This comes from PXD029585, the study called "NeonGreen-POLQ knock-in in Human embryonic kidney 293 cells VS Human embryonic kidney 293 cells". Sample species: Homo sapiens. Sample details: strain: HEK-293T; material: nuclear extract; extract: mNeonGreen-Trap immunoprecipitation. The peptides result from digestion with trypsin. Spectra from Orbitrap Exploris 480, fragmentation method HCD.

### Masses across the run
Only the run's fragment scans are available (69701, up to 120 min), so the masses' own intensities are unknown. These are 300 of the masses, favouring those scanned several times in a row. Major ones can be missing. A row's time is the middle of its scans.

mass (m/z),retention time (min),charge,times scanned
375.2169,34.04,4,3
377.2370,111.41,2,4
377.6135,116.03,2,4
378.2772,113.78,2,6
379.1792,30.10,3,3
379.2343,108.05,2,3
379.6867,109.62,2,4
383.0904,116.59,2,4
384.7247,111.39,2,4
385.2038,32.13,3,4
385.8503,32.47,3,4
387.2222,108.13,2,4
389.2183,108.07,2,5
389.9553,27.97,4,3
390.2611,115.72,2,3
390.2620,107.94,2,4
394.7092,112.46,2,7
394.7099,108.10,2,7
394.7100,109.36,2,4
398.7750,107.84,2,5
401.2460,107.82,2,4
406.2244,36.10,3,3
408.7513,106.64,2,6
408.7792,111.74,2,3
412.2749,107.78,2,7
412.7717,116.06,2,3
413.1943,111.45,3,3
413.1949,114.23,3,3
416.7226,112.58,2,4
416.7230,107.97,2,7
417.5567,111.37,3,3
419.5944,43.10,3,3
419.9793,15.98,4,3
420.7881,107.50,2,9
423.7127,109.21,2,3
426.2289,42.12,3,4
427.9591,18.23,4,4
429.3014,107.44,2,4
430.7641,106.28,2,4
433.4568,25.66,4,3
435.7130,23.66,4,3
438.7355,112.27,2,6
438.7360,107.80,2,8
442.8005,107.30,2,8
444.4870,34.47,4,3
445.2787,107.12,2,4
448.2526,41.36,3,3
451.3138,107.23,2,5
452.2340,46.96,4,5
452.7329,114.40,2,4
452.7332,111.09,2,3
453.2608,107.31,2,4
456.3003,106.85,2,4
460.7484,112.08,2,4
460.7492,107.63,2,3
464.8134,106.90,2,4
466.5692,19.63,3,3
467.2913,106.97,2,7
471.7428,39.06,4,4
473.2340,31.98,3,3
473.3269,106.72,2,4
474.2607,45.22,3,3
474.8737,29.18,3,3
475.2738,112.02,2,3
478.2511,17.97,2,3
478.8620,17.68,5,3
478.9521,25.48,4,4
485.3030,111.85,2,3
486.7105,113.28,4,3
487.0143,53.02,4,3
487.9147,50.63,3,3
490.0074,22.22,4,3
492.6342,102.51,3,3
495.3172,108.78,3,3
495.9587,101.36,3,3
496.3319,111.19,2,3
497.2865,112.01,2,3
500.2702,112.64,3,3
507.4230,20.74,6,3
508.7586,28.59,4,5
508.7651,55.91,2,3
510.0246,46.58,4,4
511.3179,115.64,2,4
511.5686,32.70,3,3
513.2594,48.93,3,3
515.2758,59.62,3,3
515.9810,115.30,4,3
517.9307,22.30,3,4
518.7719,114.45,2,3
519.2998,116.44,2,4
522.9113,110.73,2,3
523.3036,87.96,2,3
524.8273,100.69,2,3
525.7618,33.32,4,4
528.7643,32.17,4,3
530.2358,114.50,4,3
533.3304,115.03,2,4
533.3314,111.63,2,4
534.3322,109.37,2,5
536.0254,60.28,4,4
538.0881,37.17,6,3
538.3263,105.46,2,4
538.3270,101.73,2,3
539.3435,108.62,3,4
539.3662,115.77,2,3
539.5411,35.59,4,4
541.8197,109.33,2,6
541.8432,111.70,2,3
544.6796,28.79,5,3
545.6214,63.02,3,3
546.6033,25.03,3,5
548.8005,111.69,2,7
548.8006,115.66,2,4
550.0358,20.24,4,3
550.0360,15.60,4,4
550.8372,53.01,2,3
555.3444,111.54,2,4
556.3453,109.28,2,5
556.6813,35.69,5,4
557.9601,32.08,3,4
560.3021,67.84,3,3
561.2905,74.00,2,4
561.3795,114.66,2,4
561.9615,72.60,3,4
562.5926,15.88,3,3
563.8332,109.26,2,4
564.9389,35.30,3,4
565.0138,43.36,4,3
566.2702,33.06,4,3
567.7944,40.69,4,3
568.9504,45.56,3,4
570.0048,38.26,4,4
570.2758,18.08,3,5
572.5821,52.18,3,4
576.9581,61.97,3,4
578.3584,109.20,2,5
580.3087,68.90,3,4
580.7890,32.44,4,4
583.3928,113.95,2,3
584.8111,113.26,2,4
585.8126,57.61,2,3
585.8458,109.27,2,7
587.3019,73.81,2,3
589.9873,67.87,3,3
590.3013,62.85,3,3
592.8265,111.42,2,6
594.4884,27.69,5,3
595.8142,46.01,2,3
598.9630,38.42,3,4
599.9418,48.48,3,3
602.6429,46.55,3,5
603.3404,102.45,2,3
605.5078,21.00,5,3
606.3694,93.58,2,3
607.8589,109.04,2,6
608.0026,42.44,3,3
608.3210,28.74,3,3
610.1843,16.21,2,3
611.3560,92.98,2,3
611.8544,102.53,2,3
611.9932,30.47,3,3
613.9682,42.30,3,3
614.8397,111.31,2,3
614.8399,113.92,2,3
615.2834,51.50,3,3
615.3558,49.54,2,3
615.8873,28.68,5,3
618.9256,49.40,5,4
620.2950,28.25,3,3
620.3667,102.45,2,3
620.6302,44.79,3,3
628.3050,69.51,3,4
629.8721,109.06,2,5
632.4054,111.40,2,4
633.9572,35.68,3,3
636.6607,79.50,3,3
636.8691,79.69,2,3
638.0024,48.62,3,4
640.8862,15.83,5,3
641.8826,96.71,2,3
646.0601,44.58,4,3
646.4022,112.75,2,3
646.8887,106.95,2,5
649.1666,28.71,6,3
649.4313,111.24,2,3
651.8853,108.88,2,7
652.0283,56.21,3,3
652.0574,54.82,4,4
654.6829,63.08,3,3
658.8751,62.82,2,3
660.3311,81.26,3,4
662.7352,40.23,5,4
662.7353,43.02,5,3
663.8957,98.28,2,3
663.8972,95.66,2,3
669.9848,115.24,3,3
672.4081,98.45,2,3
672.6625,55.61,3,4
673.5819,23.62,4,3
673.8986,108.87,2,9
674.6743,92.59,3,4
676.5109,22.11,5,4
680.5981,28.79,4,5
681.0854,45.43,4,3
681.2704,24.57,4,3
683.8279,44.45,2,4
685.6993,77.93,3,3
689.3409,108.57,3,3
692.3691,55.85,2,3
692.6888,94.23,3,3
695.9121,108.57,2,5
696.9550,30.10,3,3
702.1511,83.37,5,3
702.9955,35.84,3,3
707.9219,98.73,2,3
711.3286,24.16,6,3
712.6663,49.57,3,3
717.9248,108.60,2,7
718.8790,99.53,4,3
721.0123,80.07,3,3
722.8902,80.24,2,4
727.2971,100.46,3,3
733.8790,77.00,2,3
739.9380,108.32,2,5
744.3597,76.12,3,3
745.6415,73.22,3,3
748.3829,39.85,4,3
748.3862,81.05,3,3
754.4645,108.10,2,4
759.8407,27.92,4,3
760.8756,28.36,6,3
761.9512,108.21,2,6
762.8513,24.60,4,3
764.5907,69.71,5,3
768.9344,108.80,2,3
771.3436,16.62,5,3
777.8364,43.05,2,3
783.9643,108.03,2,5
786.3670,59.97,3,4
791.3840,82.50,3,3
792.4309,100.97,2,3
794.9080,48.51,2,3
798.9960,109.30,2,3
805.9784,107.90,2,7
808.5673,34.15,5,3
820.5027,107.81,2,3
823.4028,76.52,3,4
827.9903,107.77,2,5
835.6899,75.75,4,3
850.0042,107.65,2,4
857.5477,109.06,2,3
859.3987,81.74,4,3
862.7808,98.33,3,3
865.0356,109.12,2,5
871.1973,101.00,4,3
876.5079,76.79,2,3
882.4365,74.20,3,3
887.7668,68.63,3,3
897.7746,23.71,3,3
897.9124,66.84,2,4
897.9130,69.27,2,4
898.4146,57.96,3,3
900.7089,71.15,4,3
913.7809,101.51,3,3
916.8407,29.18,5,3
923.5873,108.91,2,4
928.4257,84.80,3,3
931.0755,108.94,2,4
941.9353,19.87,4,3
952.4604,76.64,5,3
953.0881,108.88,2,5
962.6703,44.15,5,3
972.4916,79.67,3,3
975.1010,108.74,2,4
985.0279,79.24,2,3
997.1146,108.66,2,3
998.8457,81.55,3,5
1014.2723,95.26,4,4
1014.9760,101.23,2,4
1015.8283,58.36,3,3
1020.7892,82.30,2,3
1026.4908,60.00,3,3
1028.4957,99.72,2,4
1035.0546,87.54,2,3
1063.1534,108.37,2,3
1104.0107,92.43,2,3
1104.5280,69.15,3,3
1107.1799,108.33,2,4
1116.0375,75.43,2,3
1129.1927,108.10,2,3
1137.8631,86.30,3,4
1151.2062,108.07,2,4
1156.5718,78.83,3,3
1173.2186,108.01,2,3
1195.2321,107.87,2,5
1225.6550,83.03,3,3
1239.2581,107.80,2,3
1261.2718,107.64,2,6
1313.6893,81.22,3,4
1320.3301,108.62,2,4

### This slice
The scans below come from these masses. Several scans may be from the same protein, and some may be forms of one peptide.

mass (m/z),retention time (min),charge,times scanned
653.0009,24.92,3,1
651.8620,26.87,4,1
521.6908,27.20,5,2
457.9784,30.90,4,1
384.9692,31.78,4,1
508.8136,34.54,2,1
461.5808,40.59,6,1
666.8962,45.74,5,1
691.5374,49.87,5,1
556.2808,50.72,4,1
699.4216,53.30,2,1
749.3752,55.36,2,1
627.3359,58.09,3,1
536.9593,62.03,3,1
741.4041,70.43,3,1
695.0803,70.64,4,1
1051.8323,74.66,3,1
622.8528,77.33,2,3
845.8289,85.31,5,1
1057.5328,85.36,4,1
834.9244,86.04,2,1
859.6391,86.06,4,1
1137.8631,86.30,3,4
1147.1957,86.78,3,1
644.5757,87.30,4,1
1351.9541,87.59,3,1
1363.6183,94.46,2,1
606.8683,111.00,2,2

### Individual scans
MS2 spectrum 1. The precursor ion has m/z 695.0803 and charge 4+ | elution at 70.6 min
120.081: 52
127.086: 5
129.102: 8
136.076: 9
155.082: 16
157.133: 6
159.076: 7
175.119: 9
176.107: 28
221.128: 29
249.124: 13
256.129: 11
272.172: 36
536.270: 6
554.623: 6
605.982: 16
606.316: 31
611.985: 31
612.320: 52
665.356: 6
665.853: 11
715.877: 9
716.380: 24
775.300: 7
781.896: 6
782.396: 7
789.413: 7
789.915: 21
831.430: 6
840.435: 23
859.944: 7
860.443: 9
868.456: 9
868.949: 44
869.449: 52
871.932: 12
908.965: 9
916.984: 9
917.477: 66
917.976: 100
Marked peaks: none made
Interpretation: no peptide assigned

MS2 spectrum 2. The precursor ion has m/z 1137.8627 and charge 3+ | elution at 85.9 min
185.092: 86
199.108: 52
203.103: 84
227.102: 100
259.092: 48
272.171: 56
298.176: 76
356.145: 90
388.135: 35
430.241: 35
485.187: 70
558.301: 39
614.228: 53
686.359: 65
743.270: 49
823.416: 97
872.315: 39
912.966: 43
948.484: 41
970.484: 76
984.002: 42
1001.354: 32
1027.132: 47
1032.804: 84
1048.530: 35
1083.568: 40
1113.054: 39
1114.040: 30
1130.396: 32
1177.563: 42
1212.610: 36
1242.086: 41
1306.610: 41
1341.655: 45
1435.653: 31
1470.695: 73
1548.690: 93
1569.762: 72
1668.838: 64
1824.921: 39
Marked peaks:
| m/z | ion |
|---|---|
| 272.17 | y2 |
| 430.24 | y4 |
| 558.30 | y5 |
| 686.36 | y6 |
| 823.42 | y7 |
| 970.48 | y8 |
| 1083.57 | y9 |
| 1212.61 | y10 |
| 1341.66 | y11 |
| 1470.70 | y12 |
| 1569.76 | y13 |
| 1668.84 | y14 |
| 1824.92 | y16 |
| 912.97 | y16++ |
| 948.48 | y17++ |
| 984.00 | y18++ |
| 1048.53 | y19++ |
| 1113.05 | y20++ |
| 1177.56 | y21++ |
| 1242.09 | y22++ |
| 1306.61 | y23++ |
| 1435.65 | y25++ |
| 1548.69 | y27++ |
| 1032.80 | y27+++ |
| 203.10 | b2 |
| 185.09 | b2-H2O |
| 298.18 | b3-H2O |
| 199.11 | internal TP |
| 227.10 | internal PE |
| 259.09 | internal EE |
| 356.15 | internal PEE |
| 388.14 | internal EEE |
| 485.19 | internal PEEE |
| 614.23 | internal PEEEE |
| 743.27 | internal PEEEEE |
Interpretation: TTIPEEEEEEEEAAGVVVEEELFHQQGTPR
ID confidence: secure, 99%
Protein: Lamin-B1 (LMNB1, P20700)

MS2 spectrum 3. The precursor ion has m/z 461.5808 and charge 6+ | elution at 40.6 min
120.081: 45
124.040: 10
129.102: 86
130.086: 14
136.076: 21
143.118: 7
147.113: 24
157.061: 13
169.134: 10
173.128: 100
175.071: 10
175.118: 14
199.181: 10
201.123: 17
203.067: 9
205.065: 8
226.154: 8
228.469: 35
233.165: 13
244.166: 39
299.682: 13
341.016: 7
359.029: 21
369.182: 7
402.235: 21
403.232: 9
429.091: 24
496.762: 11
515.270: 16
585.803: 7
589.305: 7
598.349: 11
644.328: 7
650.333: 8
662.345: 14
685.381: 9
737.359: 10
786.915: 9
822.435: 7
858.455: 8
Marked peaks:
| m/z | ion |
|---|---|
| 147.11 | y1 |
| 244.17 | y2 |
| 402.24 | y4 |
| 299.68 | y6++ |
| 786.92 | y14++ |
| 822.44 | y15++ |
| 201.12 | b2 |
| 129.10 | y1-H2O |
| 130.09 | y1-NH3 |
| 226.15 | y2-H2O |
| 173.13 | a2 |
| 175.07 | internal SD-CO |
| 203.07 | internal SD |
| 120.08 | F immonium |
Interpretation: SLSDTAKPHIAAPFKEEEKSPVSAPK
ID confidence: probable, 90%
Protein: Krueppel-like factor 10 (KLF10, Q13118)

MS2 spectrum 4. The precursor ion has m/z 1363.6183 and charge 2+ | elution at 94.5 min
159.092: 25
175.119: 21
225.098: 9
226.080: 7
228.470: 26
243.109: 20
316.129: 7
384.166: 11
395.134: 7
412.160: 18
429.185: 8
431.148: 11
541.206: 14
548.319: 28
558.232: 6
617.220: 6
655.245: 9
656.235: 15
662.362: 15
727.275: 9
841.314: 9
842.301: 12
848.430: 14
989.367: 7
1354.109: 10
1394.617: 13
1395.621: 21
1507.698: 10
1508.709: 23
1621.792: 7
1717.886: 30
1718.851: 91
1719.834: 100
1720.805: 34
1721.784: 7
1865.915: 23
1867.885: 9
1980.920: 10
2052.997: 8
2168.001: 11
Marked peaks:
| m/z | ion |
|---|---|
| 175.12 | y1 |
| 548.32 | y4 |
| 662.36 | y5 |
| 848.43 | y7 |
| 1719.83 | y15 |
| 2053.00 | y18 |
| 2168.00 | y19 |
| 243.11 | b2 |
| 429.19 | b3 |
| 558.23 | b4 |
| 225.10 | b2-H2O |
| 226.08 | b2-NH3 |
| 412.16 | b3-NH3 |
| 541.21 | b4-NH3 |
| 655.25 | b5-H2O |
| 656.24 | b5-NH3 |
| 727.28 | b6-NH3 |
| 841.31 | b7-H2O |
| 842.30 | b7-NH3 |
| 989.37 | b8-NH3 |
| 1354.11 | prec-H2O++ |
| 316.13 | internal WE |
| 159.09 | W immonium |
Interpretation: QNWEDADFPILCQTCLGENPYIR with an M+1 precursor
ID confidence: probable, 90%
Protein: Pre-mRNA-splicing factor RBM22 (RBM22, Q9NW64)

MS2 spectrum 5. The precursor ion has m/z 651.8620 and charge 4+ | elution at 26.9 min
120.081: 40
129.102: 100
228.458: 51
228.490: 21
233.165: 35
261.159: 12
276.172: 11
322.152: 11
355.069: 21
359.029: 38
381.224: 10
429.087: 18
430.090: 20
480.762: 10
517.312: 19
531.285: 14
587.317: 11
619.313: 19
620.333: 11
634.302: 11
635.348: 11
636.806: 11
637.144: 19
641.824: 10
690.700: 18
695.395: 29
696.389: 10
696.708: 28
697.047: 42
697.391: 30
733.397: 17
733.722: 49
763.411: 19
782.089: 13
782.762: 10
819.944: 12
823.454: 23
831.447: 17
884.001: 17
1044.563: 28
Marked peaks:
| m/z | ion |
|---|---|
| 381.22 | y3 |
| 695.40 | y6 |
| 823.45 | y7 |
| 480.76 | y8++ |
| 531.29 | y9++ |
| 763.41 | y13++ |
| 884.00 | y15++ |
| 635.35 | y16+++ |
| 1044.56 | y18++ |
| 696.71 | y18+++ |
| 782.09 | y20+++ |
| 261.16 | b2 |
| 517.31 | b4 |
| 129.10 | y1-H2O |
| 233.17 | a2 |
| 322.15 | internal PSH |
| 120.08 | F immonium |
| 697.05 | y18+++ isotope |
Interpretation: LFKQPSHLQTHLLTHQGTRPHK
ID confidence: probable, 90%
Protein: Zinc finger protein 710 (ZNF710, Q8N1W2)

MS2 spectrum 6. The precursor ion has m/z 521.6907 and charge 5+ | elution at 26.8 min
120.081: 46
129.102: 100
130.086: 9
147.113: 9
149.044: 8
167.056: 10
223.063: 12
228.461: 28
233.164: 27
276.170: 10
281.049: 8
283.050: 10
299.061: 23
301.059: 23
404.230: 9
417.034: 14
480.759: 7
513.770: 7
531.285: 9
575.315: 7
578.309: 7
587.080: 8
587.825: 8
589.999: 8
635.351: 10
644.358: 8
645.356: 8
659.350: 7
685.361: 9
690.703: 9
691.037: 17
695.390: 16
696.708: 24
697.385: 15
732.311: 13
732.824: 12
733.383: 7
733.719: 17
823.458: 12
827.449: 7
Same neutral mass as scan 5, at another charge and at about the same time. Recurring here: that scan's y6, y7, y8++, y9++, y16+++ and y18+++.
Marked peaks:
| m/z | ion |
|---|---|
| 147.11 | y1 |
| 695.39 | y6 |
| 823.46 | y7 |
| 480.76 | y8++ |
| 531.29 | y9++ |
| 587.83 | y10++ |
| 644.36 | y11++ |
| 827.45 | y14++ |
| 635.35 | y16+++ |
| 696.71 | y18+++ |
| 659.35 | b11++ |
| 129.10 | y1-H2O |
| 130.09 | y1-NH3 |
| 233.16 | a2 |
| 404.23 | internal FKQ |
| 120.08 | F immonium |
Interpretation: LFKQPSHLQTHLLTHQGTRPHK
ID confidence: probable, 90%
Protein: Zinc finger protein 710 (ZNF710, Q8N1W2)

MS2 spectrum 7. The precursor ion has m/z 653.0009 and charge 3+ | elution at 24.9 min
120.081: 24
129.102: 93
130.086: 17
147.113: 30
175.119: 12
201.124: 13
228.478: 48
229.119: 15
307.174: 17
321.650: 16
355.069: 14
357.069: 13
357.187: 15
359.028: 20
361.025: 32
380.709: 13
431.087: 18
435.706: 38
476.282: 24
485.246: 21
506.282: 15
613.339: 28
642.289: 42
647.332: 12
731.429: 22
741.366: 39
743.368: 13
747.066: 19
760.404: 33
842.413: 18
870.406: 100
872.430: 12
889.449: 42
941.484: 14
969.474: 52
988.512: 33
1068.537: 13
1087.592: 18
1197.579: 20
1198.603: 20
Marked peaks:
| m/z | ion |
|---|---|
| 147.11 | y1 |
| 476.28 | y4 |
| 613.34 | y5 |
| 307.17 | y5++ |
| 760.40 | y6 |
| 380.71 | y6++ |
| 889.45 | y7 |
| 988.51 | y8 |
| 1087.59 | y9 |
| 642.29 | b5 |
| 321.65 | b5++ |
| 741.37 | b6 |
| 870.41 | b7 |
| 435.71 | b7++ |
| 969.47 | b8 |
| 485.25 | b8++ |
| 1068.54 | b9 |
| 1197.58 | b10 |
| 129.10 | y1-H2O |
| 130.09 | y1-NH3 |
| 872.43 | y7-NH3 |
| 1198.60 | y10-H2O |
| 842.41 | a7 |
| 941.48 | a8 |
| 647.33 | prec-NH3+++ |
| 201.12 | internal VE-CO |
| 229.12 | internal VE |
| 120.08 | F immonium |
Interpretation: NNREQVEVVEFHSNKK
ID confidence: secure, 99%
Protein: 40S small subunit processome assembly factor 1 (FSAF1, Q8NDD1)

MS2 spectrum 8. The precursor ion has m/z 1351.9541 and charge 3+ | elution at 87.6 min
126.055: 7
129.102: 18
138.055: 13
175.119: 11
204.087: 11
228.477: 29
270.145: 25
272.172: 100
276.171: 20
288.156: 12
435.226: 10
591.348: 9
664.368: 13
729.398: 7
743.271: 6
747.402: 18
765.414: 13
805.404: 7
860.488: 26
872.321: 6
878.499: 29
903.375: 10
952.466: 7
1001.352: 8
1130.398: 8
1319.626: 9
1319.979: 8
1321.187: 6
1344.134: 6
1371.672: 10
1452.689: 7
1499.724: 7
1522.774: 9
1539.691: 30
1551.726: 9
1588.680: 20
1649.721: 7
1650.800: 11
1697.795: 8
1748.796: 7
Marked peaks:
| m/z | ion |
|---|---|
| 175.12 | y1 |
| 272.17 | y2 |
| 903.38 | y7 |
| 1649.72 | y13 |
| 1748.80 | y14 |
| 1588.68 | y27++ |
| 288.16 | b3 |
| 435.23 | b4 |
| 664.37 | b6 |
| 765.41 | b7 |
| 878.50 | b8 |
| 805.40 | y7-H3PO4 |
| 952.47 | y8-H3PO4 |
| 1452.69 | y12-H3PO4 |
| 1539.69 | y27-H3PO4++ |
| 270.15 | b3-H2O |
| 747.40 | b7-H2O |
| 860.49 | b8-H2O |
| 276.17 | internal FK |
| 743.27 | internal PEEEEE |
Interpretation: STVFKTTIPEEEEEEEEAAGVVVEEELFHQQGT[Phospho]PR
ID confidence: probable, 85%
Protein: Lamin-B1 (LMNB1, P20700)

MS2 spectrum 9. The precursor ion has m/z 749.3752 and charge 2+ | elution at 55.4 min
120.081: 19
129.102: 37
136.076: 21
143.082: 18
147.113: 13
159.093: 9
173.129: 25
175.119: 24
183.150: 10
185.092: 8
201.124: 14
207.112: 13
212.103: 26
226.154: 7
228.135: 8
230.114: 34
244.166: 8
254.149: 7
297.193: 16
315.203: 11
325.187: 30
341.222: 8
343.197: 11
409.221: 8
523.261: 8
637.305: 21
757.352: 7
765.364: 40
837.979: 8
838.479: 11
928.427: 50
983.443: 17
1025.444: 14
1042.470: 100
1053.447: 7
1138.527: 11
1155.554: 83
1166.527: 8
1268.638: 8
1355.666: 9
Marked peaks:
| m/z | ion |
|---|---|
| 175.12 | y1 |
| 409.22 | y3 |
| 523.26 | y4 |
| 637.31 | y5 |
| 765.36 | y6 |
| 928.43 | y7 |
| 1042.47 | y8 |
| 1155.55 | y9 |
| 1268.64 | y10 |
| 1355.67 | y11 |
| 143.08 | b2 |
| 230.11 | b3 |
| 343.20 | b4 |
| 1025.44 | y8-NH3 |
| 1138.53 | y9-NH3 |
| 212.10 | b3-H2O |
| 325.19 | b4-H2O |
| 315.20 | a4 |
| 173.13 | internal SI-CO |
| 201.12 | internal SI |
| 228.14 | internal LN |
| 120.08 | F immonium |
| 136.08 | Y immonium |
Interpretation: AASILNYQNNSFR
ID confidence: secure, 99%
Protein: Krueppel-like factor 10 (KLF10, Q13118)

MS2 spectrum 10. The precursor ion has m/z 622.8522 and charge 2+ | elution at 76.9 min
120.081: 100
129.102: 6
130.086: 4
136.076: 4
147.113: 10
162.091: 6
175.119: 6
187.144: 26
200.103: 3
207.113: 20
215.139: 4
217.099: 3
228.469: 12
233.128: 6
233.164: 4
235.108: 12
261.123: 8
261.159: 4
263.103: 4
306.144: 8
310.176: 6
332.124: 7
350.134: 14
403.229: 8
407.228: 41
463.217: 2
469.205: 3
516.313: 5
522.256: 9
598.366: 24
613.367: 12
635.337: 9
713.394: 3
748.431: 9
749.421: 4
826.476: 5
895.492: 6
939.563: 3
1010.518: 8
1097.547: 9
Marked peaks: none made
Interpretation: no peptide assigned
Some peaks fit a peptide that may have been co-isolated: FSDFLLDPYK [z=2] - y1 147.11, b2 235.11, y2 310.18, b3 350.13, y3 407.23, y4 522.26, y5 635.34, y7 895.49, y8 1010.52, y9 1097.55

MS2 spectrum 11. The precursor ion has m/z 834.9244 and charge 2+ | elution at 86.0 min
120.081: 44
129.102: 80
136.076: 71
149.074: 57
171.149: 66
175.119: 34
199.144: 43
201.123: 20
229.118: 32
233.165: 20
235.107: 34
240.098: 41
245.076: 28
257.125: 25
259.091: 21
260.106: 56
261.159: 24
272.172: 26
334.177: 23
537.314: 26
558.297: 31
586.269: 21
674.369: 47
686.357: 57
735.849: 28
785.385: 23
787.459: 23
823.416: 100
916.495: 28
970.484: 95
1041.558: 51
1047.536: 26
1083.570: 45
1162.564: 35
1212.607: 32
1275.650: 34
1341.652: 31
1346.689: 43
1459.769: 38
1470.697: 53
Compared with scan 2, the neutral mass is about 1742.73 Da lighter. Recurring here: that scan's y5, y6, y7, y8, y9, y10, y11 and y12.
Marked peaks:
| m/z | ion |
|---|---|
| 175.12 | y1 |
| 272.17 | y2 |
| 558.30 | y5 |
| 686.36 | y6 |
| 823.42 | y7 |
| 970.48 | y8 |
| 1083.57 | y9 |
| 1212.61 | y10 |
| 1341.65 | y11 |
| 1470.70 | y12 |
| 735.85 | y12++ |
| 785.39 | y13++ |
| 199.14 | b2 |
| 586.27 | b5 |
| 171.15 | a2 |
| 201.12 | internal VE-CO |
| 229.12 | internal VE |
| 233.17 | internal LF-CO |
| 257.13 | internal QQ |
| 259.09 | internal EE |
| 261.16 | internal LF |
| 120.08 | F immonium |
Interpretation: VVEEELFHQQGTPR
ID confidence: secure, 99%
Protein: Lamin-B1 (LMNB1, P20700)

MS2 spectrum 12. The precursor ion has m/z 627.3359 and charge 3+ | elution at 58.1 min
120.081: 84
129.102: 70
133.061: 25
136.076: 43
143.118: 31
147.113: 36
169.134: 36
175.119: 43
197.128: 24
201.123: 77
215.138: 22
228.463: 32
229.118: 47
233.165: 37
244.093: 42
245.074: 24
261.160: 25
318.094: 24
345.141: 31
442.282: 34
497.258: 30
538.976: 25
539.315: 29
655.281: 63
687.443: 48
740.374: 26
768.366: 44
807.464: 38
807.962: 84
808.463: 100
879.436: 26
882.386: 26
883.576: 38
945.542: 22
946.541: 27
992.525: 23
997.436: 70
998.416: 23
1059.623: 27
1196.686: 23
Marked peaks:
| m/z | ion |
|---|---|
| 147.11 | y1 |
| 687.44 | y6 |
| 883.58 | y8 |
| 442.28 | y8++ |
| 655.28 | b5 |
| 768.37 | b6 |
| 997.44 | b8 |
| 129.10 | y1-H2O |
| 740.37 | a6 |
| 136.08 | Y immonium |
Interpretation: DRYYGINDPVADKLLK
ID confidence: probable, 90%
Protein: Pre-mRNA-splicing factor RBM22 (RBM22, Q9NW64)

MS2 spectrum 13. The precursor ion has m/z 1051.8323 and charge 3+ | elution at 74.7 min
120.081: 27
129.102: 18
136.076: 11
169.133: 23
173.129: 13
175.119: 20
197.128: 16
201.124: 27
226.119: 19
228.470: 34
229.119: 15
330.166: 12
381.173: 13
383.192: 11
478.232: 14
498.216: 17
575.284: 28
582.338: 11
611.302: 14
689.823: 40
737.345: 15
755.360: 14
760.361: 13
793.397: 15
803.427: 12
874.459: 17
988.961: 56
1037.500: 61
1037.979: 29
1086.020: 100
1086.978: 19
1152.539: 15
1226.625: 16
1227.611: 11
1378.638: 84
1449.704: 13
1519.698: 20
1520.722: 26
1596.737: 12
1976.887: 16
Marked peaks:
| m/z | ion |
|---|---|
| 175.12 | y1 |
| 874.46 | y7 |
| 1037.50 | y8 |
| 1152.54 | y9 |
| 1378.64 | y11 |
| 689.82 | y11++ |
| 1449.70 | y12 |
| 1596.74 | y13 |
| 1976.89 | y17 |
| 988.96 | y17++ |
| 1086.02 | y19++ |
| 229.12 | b2 |
| 611.30 | b6 |
| 201.12 | a2 |
| 169.13 | internal PV-CO |
| 197.13 | internal PV |
| 383.19 | internal EPVG |
| 478.23 | internal PPPAD |
| 498.22 | internal PVGED |
| 575.28 | internal PPPPAD |
| 120.08 | F immonium |
| 136.08 | Y immonium |
Interpretation: VEPVGEDLGSPPPPADFAPEDYSSFQHIR
ID confidence: probable, 90%
Protein: Nuclear factor of activated T-cells, cytoplasmic 1 (NFATC1, O95644)

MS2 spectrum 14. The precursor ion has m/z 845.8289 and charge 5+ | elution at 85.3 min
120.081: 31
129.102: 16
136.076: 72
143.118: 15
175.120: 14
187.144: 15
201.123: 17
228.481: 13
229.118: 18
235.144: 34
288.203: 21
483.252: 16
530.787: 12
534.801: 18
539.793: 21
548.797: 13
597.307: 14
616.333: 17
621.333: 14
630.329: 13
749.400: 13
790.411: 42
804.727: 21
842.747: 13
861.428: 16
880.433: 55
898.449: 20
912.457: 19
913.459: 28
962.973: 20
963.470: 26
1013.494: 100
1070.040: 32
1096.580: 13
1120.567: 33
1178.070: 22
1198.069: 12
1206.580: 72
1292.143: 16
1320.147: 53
Marked peaks:
| m/z | ion |
|---|---|
| 175.12 | y1 |
| 288.20 | y2 |
| 621.33 | y5 |
| 749.40 | y6 |
| 912.46 | y7 |
| 790.41 | y12++ |
| 898.45 | y14++ |
| 962.97 | y15++ |
| 1013.49 | y16++ |
| 1070.04 | y17++ |
| 1120.57 | y18++ |
| 1178.07 | y19++ |
| 1206.58 | y20++ |
| 804.73 | y20+++ |
| 861.43 | y22+++ |
| 1320.15 | y23++ |
| 880.43 | y23+++ |
| 913.46 | y24+++ |
| 229.12 | b2 |
| 1198.07 | y20-NH3++ |
| 597.31 | b11-H2O++ |
| 201.12 | a2 |
| 120.08 | F immonium |
| 136.08 | Y immonium |
| 963.47 | y15++ isotope |
Interpretation: LDPPEDKTITTLYVGGLGDTITETDLRNHFYQFGEIR
ID confidence: probable, 90%
Protein: Pre-mRNA-splicing factor RBM22 (RBM22, Q9NW64)

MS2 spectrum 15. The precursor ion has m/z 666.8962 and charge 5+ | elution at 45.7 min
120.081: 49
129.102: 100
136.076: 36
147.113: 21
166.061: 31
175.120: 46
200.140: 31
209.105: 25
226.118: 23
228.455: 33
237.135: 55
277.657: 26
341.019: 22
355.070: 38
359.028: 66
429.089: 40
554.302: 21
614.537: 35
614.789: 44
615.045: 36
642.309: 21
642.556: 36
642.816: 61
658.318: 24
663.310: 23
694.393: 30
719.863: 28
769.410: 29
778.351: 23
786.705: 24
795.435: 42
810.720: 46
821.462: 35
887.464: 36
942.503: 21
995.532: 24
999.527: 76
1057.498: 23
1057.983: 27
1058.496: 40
Marked peaks: none made
Interpretation: unknown

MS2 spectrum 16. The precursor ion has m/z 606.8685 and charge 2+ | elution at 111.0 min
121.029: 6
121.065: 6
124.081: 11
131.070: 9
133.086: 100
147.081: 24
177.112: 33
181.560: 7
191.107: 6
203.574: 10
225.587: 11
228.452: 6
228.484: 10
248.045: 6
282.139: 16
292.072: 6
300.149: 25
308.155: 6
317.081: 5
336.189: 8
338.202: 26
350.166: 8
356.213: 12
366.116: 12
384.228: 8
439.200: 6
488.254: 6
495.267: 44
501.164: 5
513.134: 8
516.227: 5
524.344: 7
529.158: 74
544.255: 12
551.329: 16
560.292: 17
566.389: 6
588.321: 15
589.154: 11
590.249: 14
Marked peaks: none made
Interpretation: no confident match

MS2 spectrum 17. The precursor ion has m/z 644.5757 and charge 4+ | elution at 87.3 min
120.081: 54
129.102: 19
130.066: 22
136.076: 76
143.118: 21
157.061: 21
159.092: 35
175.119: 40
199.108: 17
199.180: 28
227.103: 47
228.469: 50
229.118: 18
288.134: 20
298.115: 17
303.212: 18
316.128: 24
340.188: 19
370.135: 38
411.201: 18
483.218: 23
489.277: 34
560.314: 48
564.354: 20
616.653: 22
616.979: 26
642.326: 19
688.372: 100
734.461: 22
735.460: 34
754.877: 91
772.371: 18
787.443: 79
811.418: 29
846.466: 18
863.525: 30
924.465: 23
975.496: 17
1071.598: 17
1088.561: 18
Marked peaks:
| m/z | ion |
|---|---|
| 175.12 | y1 |
| 303.21 | y2 |
| 975.50 | y7 |
| 1088.56 | y8 |
| 754.88 | y12++ |
| 811.42 | y13++ |
| 924.47 | y15++ |
| 616.65 | y15+++ |
| 316.13 | b2 |
| 298.12 | b2-H2O |
| 411.20 | b3-H2O |
| 288.13 | a2 |
| 340.19 | internal PEL |
| 159.09 | W immonium |
Interpretation: EWLLDAPELPEGHLEDWLEKR
ID confidence: probable, 90%
Protein: Zinc finger matrin-type protein 5 (ZMAT5, Q9UDW3)

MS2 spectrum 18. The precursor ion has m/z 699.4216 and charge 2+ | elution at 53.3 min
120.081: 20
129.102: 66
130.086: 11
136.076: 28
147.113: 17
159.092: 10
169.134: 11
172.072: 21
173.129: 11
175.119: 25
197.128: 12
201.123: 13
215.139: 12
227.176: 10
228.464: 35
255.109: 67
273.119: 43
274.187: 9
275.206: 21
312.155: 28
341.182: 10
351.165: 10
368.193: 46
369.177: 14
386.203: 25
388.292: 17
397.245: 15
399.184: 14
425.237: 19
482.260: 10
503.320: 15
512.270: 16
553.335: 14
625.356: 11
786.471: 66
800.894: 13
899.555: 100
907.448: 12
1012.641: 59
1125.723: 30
Marked peaks:
| m/z | ion |
|---|---|
| 147.11 | y1 |
| 275.21 | y2 |
| 388.29 | y3 |
| 503.32 | y4 |
| 786.47 | y7 |
| 899.56 | y8 |
| 1012.64 | y9 |
| 1125.72 | y10 |
| 172.07 | b2 |
| 273.12 | b3 |
| 386.20 | b4 |
| 129.10 | y1-H2O |
| 130.09 | y1-NH3 |
| 255.11 | b3-H2O |
| 368.19 | b4-H2O |
| 369.18 | b4-NH3 |
| 482.26 | b5-NH3 |
| 169.13 | internal PV-CO |
| 173.13 | internal LS-CO |
| 197.13 | internal PV |
| 201.12 | internal LS |
| 215.14 | internal TL |
| 227.18 | internal LI |
| 312.16 | internal PVD |
| 397.25 | internal LSPV |
| 399.18 | internal SPVD |
| 425.24 | internal PVDI |
| 553.34 | internal PVDIK |
Interpretation: NGTLILSPVDIKK
ID confidence: secure, 99%
Protein: 40S small subunit processome assembly factor 1 (FSAF1, Q8NDD1)

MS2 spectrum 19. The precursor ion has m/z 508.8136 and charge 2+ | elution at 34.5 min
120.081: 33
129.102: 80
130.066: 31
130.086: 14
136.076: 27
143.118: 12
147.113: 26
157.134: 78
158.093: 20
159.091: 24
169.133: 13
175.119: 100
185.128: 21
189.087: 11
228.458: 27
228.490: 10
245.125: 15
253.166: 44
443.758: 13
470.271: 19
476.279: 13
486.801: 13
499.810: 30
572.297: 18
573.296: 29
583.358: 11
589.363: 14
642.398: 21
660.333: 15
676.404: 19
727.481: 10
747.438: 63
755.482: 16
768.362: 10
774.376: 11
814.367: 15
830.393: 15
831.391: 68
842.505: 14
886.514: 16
Marked peaks:
| m/z | ion |
|---|---|
| 175.12 | y1 |
| 476.28 | y4 |
| 589.36 | y5 |
| 676.40 | y6 |
| 747.44 | y7 |
| 642.40 | b6 |
| 755.48 | b7 |
| 842.51 | b8 |
| 158.09 | y1-NH3 |
| 245.13 | y2-NH3 |
| 886.51 | y8-NH3 |
| 443.76 | y8-NH3++ |
| 253.17 | b2-NH3 |
| 727.48 | a7 |
| 499.81 | prec-H2O++ |
Interpretation: LRASLTLSR
ID confidence: secure, 99%
Protein: Transmembrane protein 177 (TMEM177, Q53S58)

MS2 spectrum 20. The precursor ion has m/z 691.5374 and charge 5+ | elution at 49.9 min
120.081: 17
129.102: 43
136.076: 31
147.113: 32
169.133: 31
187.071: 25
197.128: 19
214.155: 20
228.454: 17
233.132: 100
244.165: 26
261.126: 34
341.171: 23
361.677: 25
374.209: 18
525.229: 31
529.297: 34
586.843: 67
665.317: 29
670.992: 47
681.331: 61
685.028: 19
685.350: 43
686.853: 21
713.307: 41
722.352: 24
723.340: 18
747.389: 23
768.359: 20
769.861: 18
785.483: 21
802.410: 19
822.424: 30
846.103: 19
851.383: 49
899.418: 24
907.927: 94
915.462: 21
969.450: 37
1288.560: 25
Marked peaks: none made
Interpretation: no confident match

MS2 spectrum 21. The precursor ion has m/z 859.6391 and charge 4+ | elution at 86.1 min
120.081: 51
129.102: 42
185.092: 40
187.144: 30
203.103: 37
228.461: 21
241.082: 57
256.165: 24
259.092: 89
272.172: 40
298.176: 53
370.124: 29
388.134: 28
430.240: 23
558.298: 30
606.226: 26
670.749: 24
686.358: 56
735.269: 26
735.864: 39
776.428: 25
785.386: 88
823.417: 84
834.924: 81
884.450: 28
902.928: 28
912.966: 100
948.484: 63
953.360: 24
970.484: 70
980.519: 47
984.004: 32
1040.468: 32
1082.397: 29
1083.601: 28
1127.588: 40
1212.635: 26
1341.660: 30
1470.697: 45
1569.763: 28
Against scan 2, the neutral mass is about 23.96 Da heavier. Recurring here: scan 2's y7, y8, y11, y12, y13, y16++, y17++ and y18++.
Marked peaks:
| m/z | ion |
|---|---|
| 272.17 | y2 |
| 430.24 | y4 |
| 558.30 | y5 |
| 686.36 | y6 |
| 823.42 | y7 |
| 970.48 | y8 |
| 1341.66 | y11 |
| 1470.70 | y12 |
| 1569.76 | y13 |
| 785.39 | y13++ |
| 834.92 | y14++ |
| 884.45 | y15++ |
| 912.97 | y16++ |
| 948.48 | y17++ |
| 984.00 | y18++ |
| 203.10 | b2 |
| 953.36 | b8 |
| 185.09 | b2-H2O |
| 298.18 | b3-H2O |
| 241.08 | internal EE-H2O |
| 256.17 | internal GVV |
| 259.09 | internal EE |
| 370.12 | internal EEE-H2O |
| 388.13 | internal EEE |
| 120.08 | F immonium |
Interpretation: TTIPEEEEEEEEAAGVVVEEELFHQQGTPR with an aluminium ion in place of three protons (+23.958 Da) (unlocalised)
ID confidence: probable, 90%
Protein: Lamin-B1 (LMNB1, P20700)

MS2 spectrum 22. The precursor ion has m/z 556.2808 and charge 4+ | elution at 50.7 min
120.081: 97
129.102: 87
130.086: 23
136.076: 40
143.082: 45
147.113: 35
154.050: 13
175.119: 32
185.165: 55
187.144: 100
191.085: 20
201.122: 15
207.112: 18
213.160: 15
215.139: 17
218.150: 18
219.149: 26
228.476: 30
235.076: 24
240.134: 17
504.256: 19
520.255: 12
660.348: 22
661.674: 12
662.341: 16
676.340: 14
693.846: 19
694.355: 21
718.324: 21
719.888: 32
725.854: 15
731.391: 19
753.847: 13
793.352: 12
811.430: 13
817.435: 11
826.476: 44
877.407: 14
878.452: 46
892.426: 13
Marked peaks:
| m/z | ion |
|---|---|
| 147.11 | y1 |
| 218.15 | y2 |
| 793.35 | y6 |
| 892.43 | y7 |
| 718.32 | y12++ |
| 753.85 | y13++ |
| 213.16 | b2 |
| 129.10 | y1-H2O |
| 130.09 | y1-NH3 |
| 201.12 | y2-NH3 |
| 185.17 | a2 |
| 120.08 | F immonium |
Interpretation: VIFVEKAPDGHHVWEMEAK
ID confidence: probable, 90%
Protein: Nuclear factor of activated T-cells, cytoplasmic 1 (NFATC1, O95644)

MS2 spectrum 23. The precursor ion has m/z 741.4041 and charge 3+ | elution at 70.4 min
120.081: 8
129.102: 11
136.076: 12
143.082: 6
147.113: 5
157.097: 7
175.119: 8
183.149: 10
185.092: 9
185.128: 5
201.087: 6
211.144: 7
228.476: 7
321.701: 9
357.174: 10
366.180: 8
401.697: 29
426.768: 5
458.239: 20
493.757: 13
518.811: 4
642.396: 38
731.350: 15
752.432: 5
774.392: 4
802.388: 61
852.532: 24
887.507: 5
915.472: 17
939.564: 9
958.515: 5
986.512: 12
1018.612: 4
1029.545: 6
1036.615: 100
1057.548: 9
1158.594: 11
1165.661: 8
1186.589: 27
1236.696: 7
Marked peaks:
| m/z | ion |
|---|---|
| 175.12 | y1 |
| 642.40 | y6 |
| 321.70 | y6++ |
| 852.53 | y8 |
| 426.77 | y8++ |
| 939.56 | y9 |
| 1036.62 | y10 |
| 518.81 | y10++ |
| 1165.66 | y11 |
| 1236.70 | y12 |
| 731.35 | b7 |
| 366.18 | b7++ |
| 802.39 | b8 |
| 401.70 | b8++ |
| 915.47 | b9 |
| 458.24 | b9++ |
| 986.51 | b10 |
| 493.76 | b10++ |
| 1057.55 | b11 |
| 1186.59 | b12 |
| 1018.61 | y10-H2O |
| 357.17 | b7-H2O++ |
| 774.39 | a8 |
| 958.52 | a10 |
| 1029.55 | a11 |
| 1158.59 | a12 |
| 143.08 | internal AA |
| 157.10 | internal PS-CO |
| 183.15 | internal PL-CO |
| 185.09 | internal PS |
| 185.13 | internal AL |
| 201.09 | internal AE |
| 211.14 | internal PL |
Interpretation: RDVMASAALAAEPSPLPGSLIR
ID confidence: probable, 90%
Protein: 40S small subunit processome assembly factor 1 (FSAF1, Q8NDD1)

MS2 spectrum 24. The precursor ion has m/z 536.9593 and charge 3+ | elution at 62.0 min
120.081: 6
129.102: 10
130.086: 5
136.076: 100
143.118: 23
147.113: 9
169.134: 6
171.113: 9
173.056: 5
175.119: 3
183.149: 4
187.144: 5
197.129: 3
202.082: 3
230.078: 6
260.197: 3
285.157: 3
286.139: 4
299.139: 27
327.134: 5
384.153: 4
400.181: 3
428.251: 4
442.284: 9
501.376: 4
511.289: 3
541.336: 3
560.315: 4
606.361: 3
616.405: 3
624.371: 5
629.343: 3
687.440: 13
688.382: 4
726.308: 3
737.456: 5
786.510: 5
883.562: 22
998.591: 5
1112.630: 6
Relative to scan 12, the neutral mass is about 271.13 Da lighter. The peaks in common include scan 12's y1, y6, y8 and y8++. Shifted by that mass: that scan's b5 to 384.15 (b3 here), b8 to 726.31 (b6 here).
Marked peaks:
| m/z | ion |
|---|---|
| 147.11 | y1 |
| 260.20 | y2 |
| 187.14 | y3++ |
| 501.38 | y4 |
| 616.41 | y5 |
| 687.44 | y6 |
| 786.51 | y7 |
| 883.56 | y8 |
| 442.28 | y8++ |
| 998.59 | y9 |
| 1112.63 | y10 |
| 428.25 | y12+++ |
| 327.13 | b2 |
| 384.15 | b3 |
| 726.31 | b6 |
| 129.10 | y1-H2O |
| 130.09 | y1-NH3 |
| 299.14 | a2 |
| 143.12 | internal GI-CO |
| 169.13 | internal PV-CO |
| 171.11 | internal GI |
| 197.13 | internal PV |
| 202.08 | internal ND-CO |
| 230.08 | internal ND |
| 285.16 | internal GIN |
| 286.14 | internal VAD |
| 400.18 | internal GIND |
| 511.29 | internal PVADK |
| 624.37 | internal PVADKL |
| 136.08 | Y immonium |
Interpretation: YYGINDPVADKLLK
ID confidence: secure, 99%
Protein: Pre-mRNA-splicing factor RBM22 (RBM22, Q9NW64)

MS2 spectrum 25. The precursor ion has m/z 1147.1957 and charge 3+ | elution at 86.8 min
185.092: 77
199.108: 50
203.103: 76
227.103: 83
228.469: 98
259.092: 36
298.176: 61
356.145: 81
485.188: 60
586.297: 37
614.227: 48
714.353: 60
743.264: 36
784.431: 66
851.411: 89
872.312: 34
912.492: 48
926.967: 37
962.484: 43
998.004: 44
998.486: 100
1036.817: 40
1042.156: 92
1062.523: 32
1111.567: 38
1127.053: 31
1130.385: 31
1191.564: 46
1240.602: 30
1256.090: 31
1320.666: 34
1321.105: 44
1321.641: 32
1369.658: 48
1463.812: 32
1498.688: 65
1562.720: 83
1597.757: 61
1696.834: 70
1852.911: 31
Against scan 2, the neutral mass is about 28.00 Da heavier. Shared peaks include scan 2's b2. Moved by the same mass: that scan's y5 to 586.30, y6 to 714.35, y7 to 851.41, y8 to 998.49, y9 to 1111.57.
Marked peaks:
| m/z | ion |
|---|---|
| 586.30 | y5 |
| 714.35 | y6 |
| 851.41 | y7 |
| 998.49 | y8 |
| 1111.57 | y9 |
| 1240.60 | y10 |
| 1369.66 | y11 |
| 1498.69 | y12 |
| 1597.76 | y13 |
| 1696.83 | y14 |
| 1852.91 | y16 |
| 926.97 | y16++ |
| 962.48 | y17++ |
| 998.00 | y18++ |
| 1062.52 | y19++ |
| 1127.05 | y20++ |
| 1191.56 | y21++ |
| 1256.09 | y22++ |
| 1562.72 | y27++ |
| 203.10 | b2 |
| 185.09 | b2-H2O |
| 298.18 | b3-H2O |
| 199.11 | internal PE-CO |
| 227.10 | internal PE |
| 259.09 | internal EE |
| 356.15 | internal PEE |
| 485.19 | internal PEEE |
Interpretation: TTIPEEEEEEEEAAGVVVEEELFHQQGT[Formyl]PR
ID confidence: probable, 85%
Protein: Lamin-B1 (LMNB1, P20700)

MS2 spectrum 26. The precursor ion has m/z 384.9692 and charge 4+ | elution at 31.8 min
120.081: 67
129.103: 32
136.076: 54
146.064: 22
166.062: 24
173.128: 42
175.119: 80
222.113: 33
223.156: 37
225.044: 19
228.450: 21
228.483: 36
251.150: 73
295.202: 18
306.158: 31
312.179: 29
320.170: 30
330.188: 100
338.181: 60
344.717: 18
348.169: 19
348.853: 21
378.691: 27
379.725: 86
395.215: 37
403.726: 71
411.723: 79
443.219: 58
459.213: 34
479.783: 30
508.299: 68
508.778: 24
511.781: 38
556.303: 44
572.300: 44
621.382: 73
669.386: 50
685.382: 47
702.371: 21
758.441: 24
Marked peaks:
| m/z | ion |
|---|---|
| 175.12 | y1 |
| 312.18 | y2 |
| 702.37 | y5 |
| 344.72 | b6++ |
| 120.08 | F immonium |
| 136.08 | Y immonium |
Interpretation: LLRPHAFYQVHR
ID confidence: probable, 90%
Protein: Nuclear factor of activated T-cells, cytoplasmic 1 (NFATC1, O95644)

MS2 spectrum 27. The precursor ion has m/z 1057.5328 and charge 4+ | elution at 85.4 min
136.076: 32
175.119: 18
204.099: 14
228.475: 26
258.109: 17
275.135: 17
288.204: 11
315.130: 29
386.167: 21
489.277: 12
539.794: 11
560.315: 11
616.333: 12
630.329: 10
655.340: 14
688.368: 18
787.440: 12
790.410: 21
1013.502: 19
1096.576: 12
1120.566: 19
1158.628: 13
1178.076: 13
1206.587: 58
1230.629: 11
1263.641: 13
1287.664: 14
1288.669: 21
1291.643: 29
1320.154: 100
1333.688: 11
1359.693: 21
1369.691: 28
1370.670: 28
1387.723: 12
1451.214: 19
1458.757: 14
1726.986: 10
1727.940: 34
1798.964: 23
Marked peaks:
| m/z | ion |
|---|---|
| 175.12 | y1 |
| 288.20 | y2 |
| 790.41 | y12++ |
| 1013.50 | y16++ |
| 1120.57 | y18++ |
| 1178.08 | y19++ |
| 1206.59 | y20++ |
| 1291.64 | y22++ |
| 1320.15 | y23++ |
| 1369.69 | y24++ |
| 1451.21 | y25++ |
| 136.08 | Y immonium |
Interpretation: LDPPEDKTITTLYVGGLGDTITETDLRNHFYQFGEIR with an M+2 precursor
ID confidence: probable, 90%
Protein: Pre-mRNA-splicing factor RBM22 (RBM22, Q9NW64)

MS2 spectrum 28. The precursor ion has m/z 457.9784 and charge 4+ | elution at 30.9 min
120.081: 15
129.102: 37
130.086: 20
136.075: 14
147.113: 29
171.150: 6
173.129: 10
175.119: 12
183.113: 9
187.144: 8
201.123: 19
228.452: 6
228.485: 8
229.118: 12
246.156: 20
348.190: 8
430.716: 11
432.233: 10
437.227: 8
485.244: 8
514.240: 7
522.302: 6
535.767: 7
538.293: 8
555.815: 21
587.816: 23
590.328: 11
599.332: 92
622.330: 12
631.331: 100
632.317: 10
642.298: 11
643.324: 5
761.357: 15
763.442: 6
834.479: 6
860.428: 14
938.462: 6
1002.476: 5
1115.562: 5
Against scan 7, the neutral mass is about 128.10 Da lighter. Recurring here: that scan's b5 and y1. Moved by the same mass: that scan's y4 to 348.19 (y3 here), y5 to 485.24 (y4 here), y6 to 632.32 (y5 here), y7 to 761.36 (y6 here), y8 to 860.43 (y7 here).
Marked peaks:
| m/z | ion |
|---|---|
| 147.11 | y1 |
| 348.19 | y3 |
| 485.24 | y4 |
| 632.32 | y5 |
| 761.36 | y6 |
| 860.43 | y7 |
| 430.72 | y7++ |
| 514.24 | b4 |
| 642.30 | b5 |
| 129.10 | y1-H2O |
| 130.09 | y1-NH3 |
| 535.77 | y9-H2O++ |
| 120.08 | F immonium |
Interpretation: NNREQVEVVEFHSNK
ID confidence: secure, 99%
Protein: 40S small subunit processome assembly factor 1 (FSAF1, Q8NDD1)

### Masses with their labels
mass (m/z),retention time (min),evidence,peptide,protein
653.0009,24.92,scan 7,NNREQVEVVEFHSNKK,FSAF1
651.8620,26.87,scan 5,LFKQPSHLQTHLLTHQGTRPHK,ZNF710
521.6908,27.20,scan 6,LFKQPSHLQTHLLTHQGTRPHK,ZNF710
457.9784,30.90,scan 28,NNREQVEVVEFHSNK,FSAF1
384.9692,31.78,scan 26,LLRPHAFYQVHR,NFATC1
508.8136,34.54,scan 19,LRASLTLSR,TMEM177
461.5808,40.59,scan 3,SLSDTAKPHIAAPFKEEEKSPVSAPK,KLF10
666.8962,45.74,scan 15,not assigned,-
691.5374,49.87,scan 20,not assigned,-
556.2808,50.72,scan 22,VIFVEKAPDGHHVWEMEAK,NFATC1
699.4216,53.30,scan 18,NGTLILSPVDIKK,FSAF1
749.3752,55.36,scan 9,AASILNYQNNSFR,KLF10
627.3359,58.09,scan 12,DRYYGINDPVADKLLK,RBM22
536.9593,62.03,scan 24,YYGINDPVADKLLK,RBM22
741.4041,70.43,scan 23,RDVMASAALAAEPSPLPGSLIR,FSAF1
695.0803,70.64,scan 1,not assigned,-
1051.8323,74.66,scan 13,VEPVGEDLGSPPPPADFAPEDYSSFQHIR,NFATC1
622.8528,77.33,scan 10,not assigned,-
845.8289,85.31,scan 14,LDPPEDKTITTLYVGGLGDTITETDLRNHFYQFGEIR,RBM22
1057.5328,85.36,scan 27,LDPPEDKTITTLYVGGLGDTITETDLRNHFYQFGEIR with an M+2 precursor,RBM22
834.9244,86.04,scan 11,VVEEELFHQQGTPR,LMNB1
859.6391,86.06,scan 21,TTIPEEEEEEEEAAGVVVEEELFHQQGTPR with an aluminium ion in place of three protons (+23.958 Da); the site is not settled,LMNB1
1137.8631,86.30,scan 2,TTIPEEEEEEEEAAGVVVEEELFHQQGTPR,LMNB1
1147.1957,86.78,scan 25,TTIPEEEEEEEEAAGVVVEEELFHQQGT[Formyl]PR,LMNB1
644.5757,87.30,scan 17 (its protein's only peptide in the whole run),EWLLDAPELPEGHLEDWLEKR,ZMAT5 (rests on one peptide)
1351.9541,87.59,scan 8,STVFKTTIPEEEEEEEEAAGVVVEEELFHQQGT[Phospho]PR,LMNB1
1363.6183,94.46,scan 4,QNWEDADFPILCQTCLGENPYIR with an M+1 precursor,RBM22
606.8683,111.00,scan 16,not assigned,-

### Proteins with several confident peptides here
- Scans 2, 8, 11, 21 and 25: 3 peptides of Lamin-B1 (LMNB1, P20700). These scans cover residues 543-577 of its 586 residues.
- Scans 3 and 9: 2 peptides of Krueppel-like factor 10 (KLF10, Q13118). These scans cover residues 121-146 and 174-186 of its 480 residues.
- Scans 4, 12, 14, 24 and 27: 4 peptides of Pre-mRNA-splicing factor RBM22 (RBM22, Q9NW64). These scans cover residues 13-35, 200-215 and 223-259 of its 420 residues.
- Scans 7, 18, 23 and 28: 4 peptides of 40S small subunit processome assembly factor 1 (FSAF1, Q8NDD1). These scans cover residues 60-81, 123-138 and 273-285 of its 293 residues.
- Scans 13, 22 and 26: 3 peptides of Nuclear factor of activated T-cells, cytoplasmic 1 (NFATC1, O95644). These scans cover residues 350-378, 485-496 and 627-645 of its 943 residues.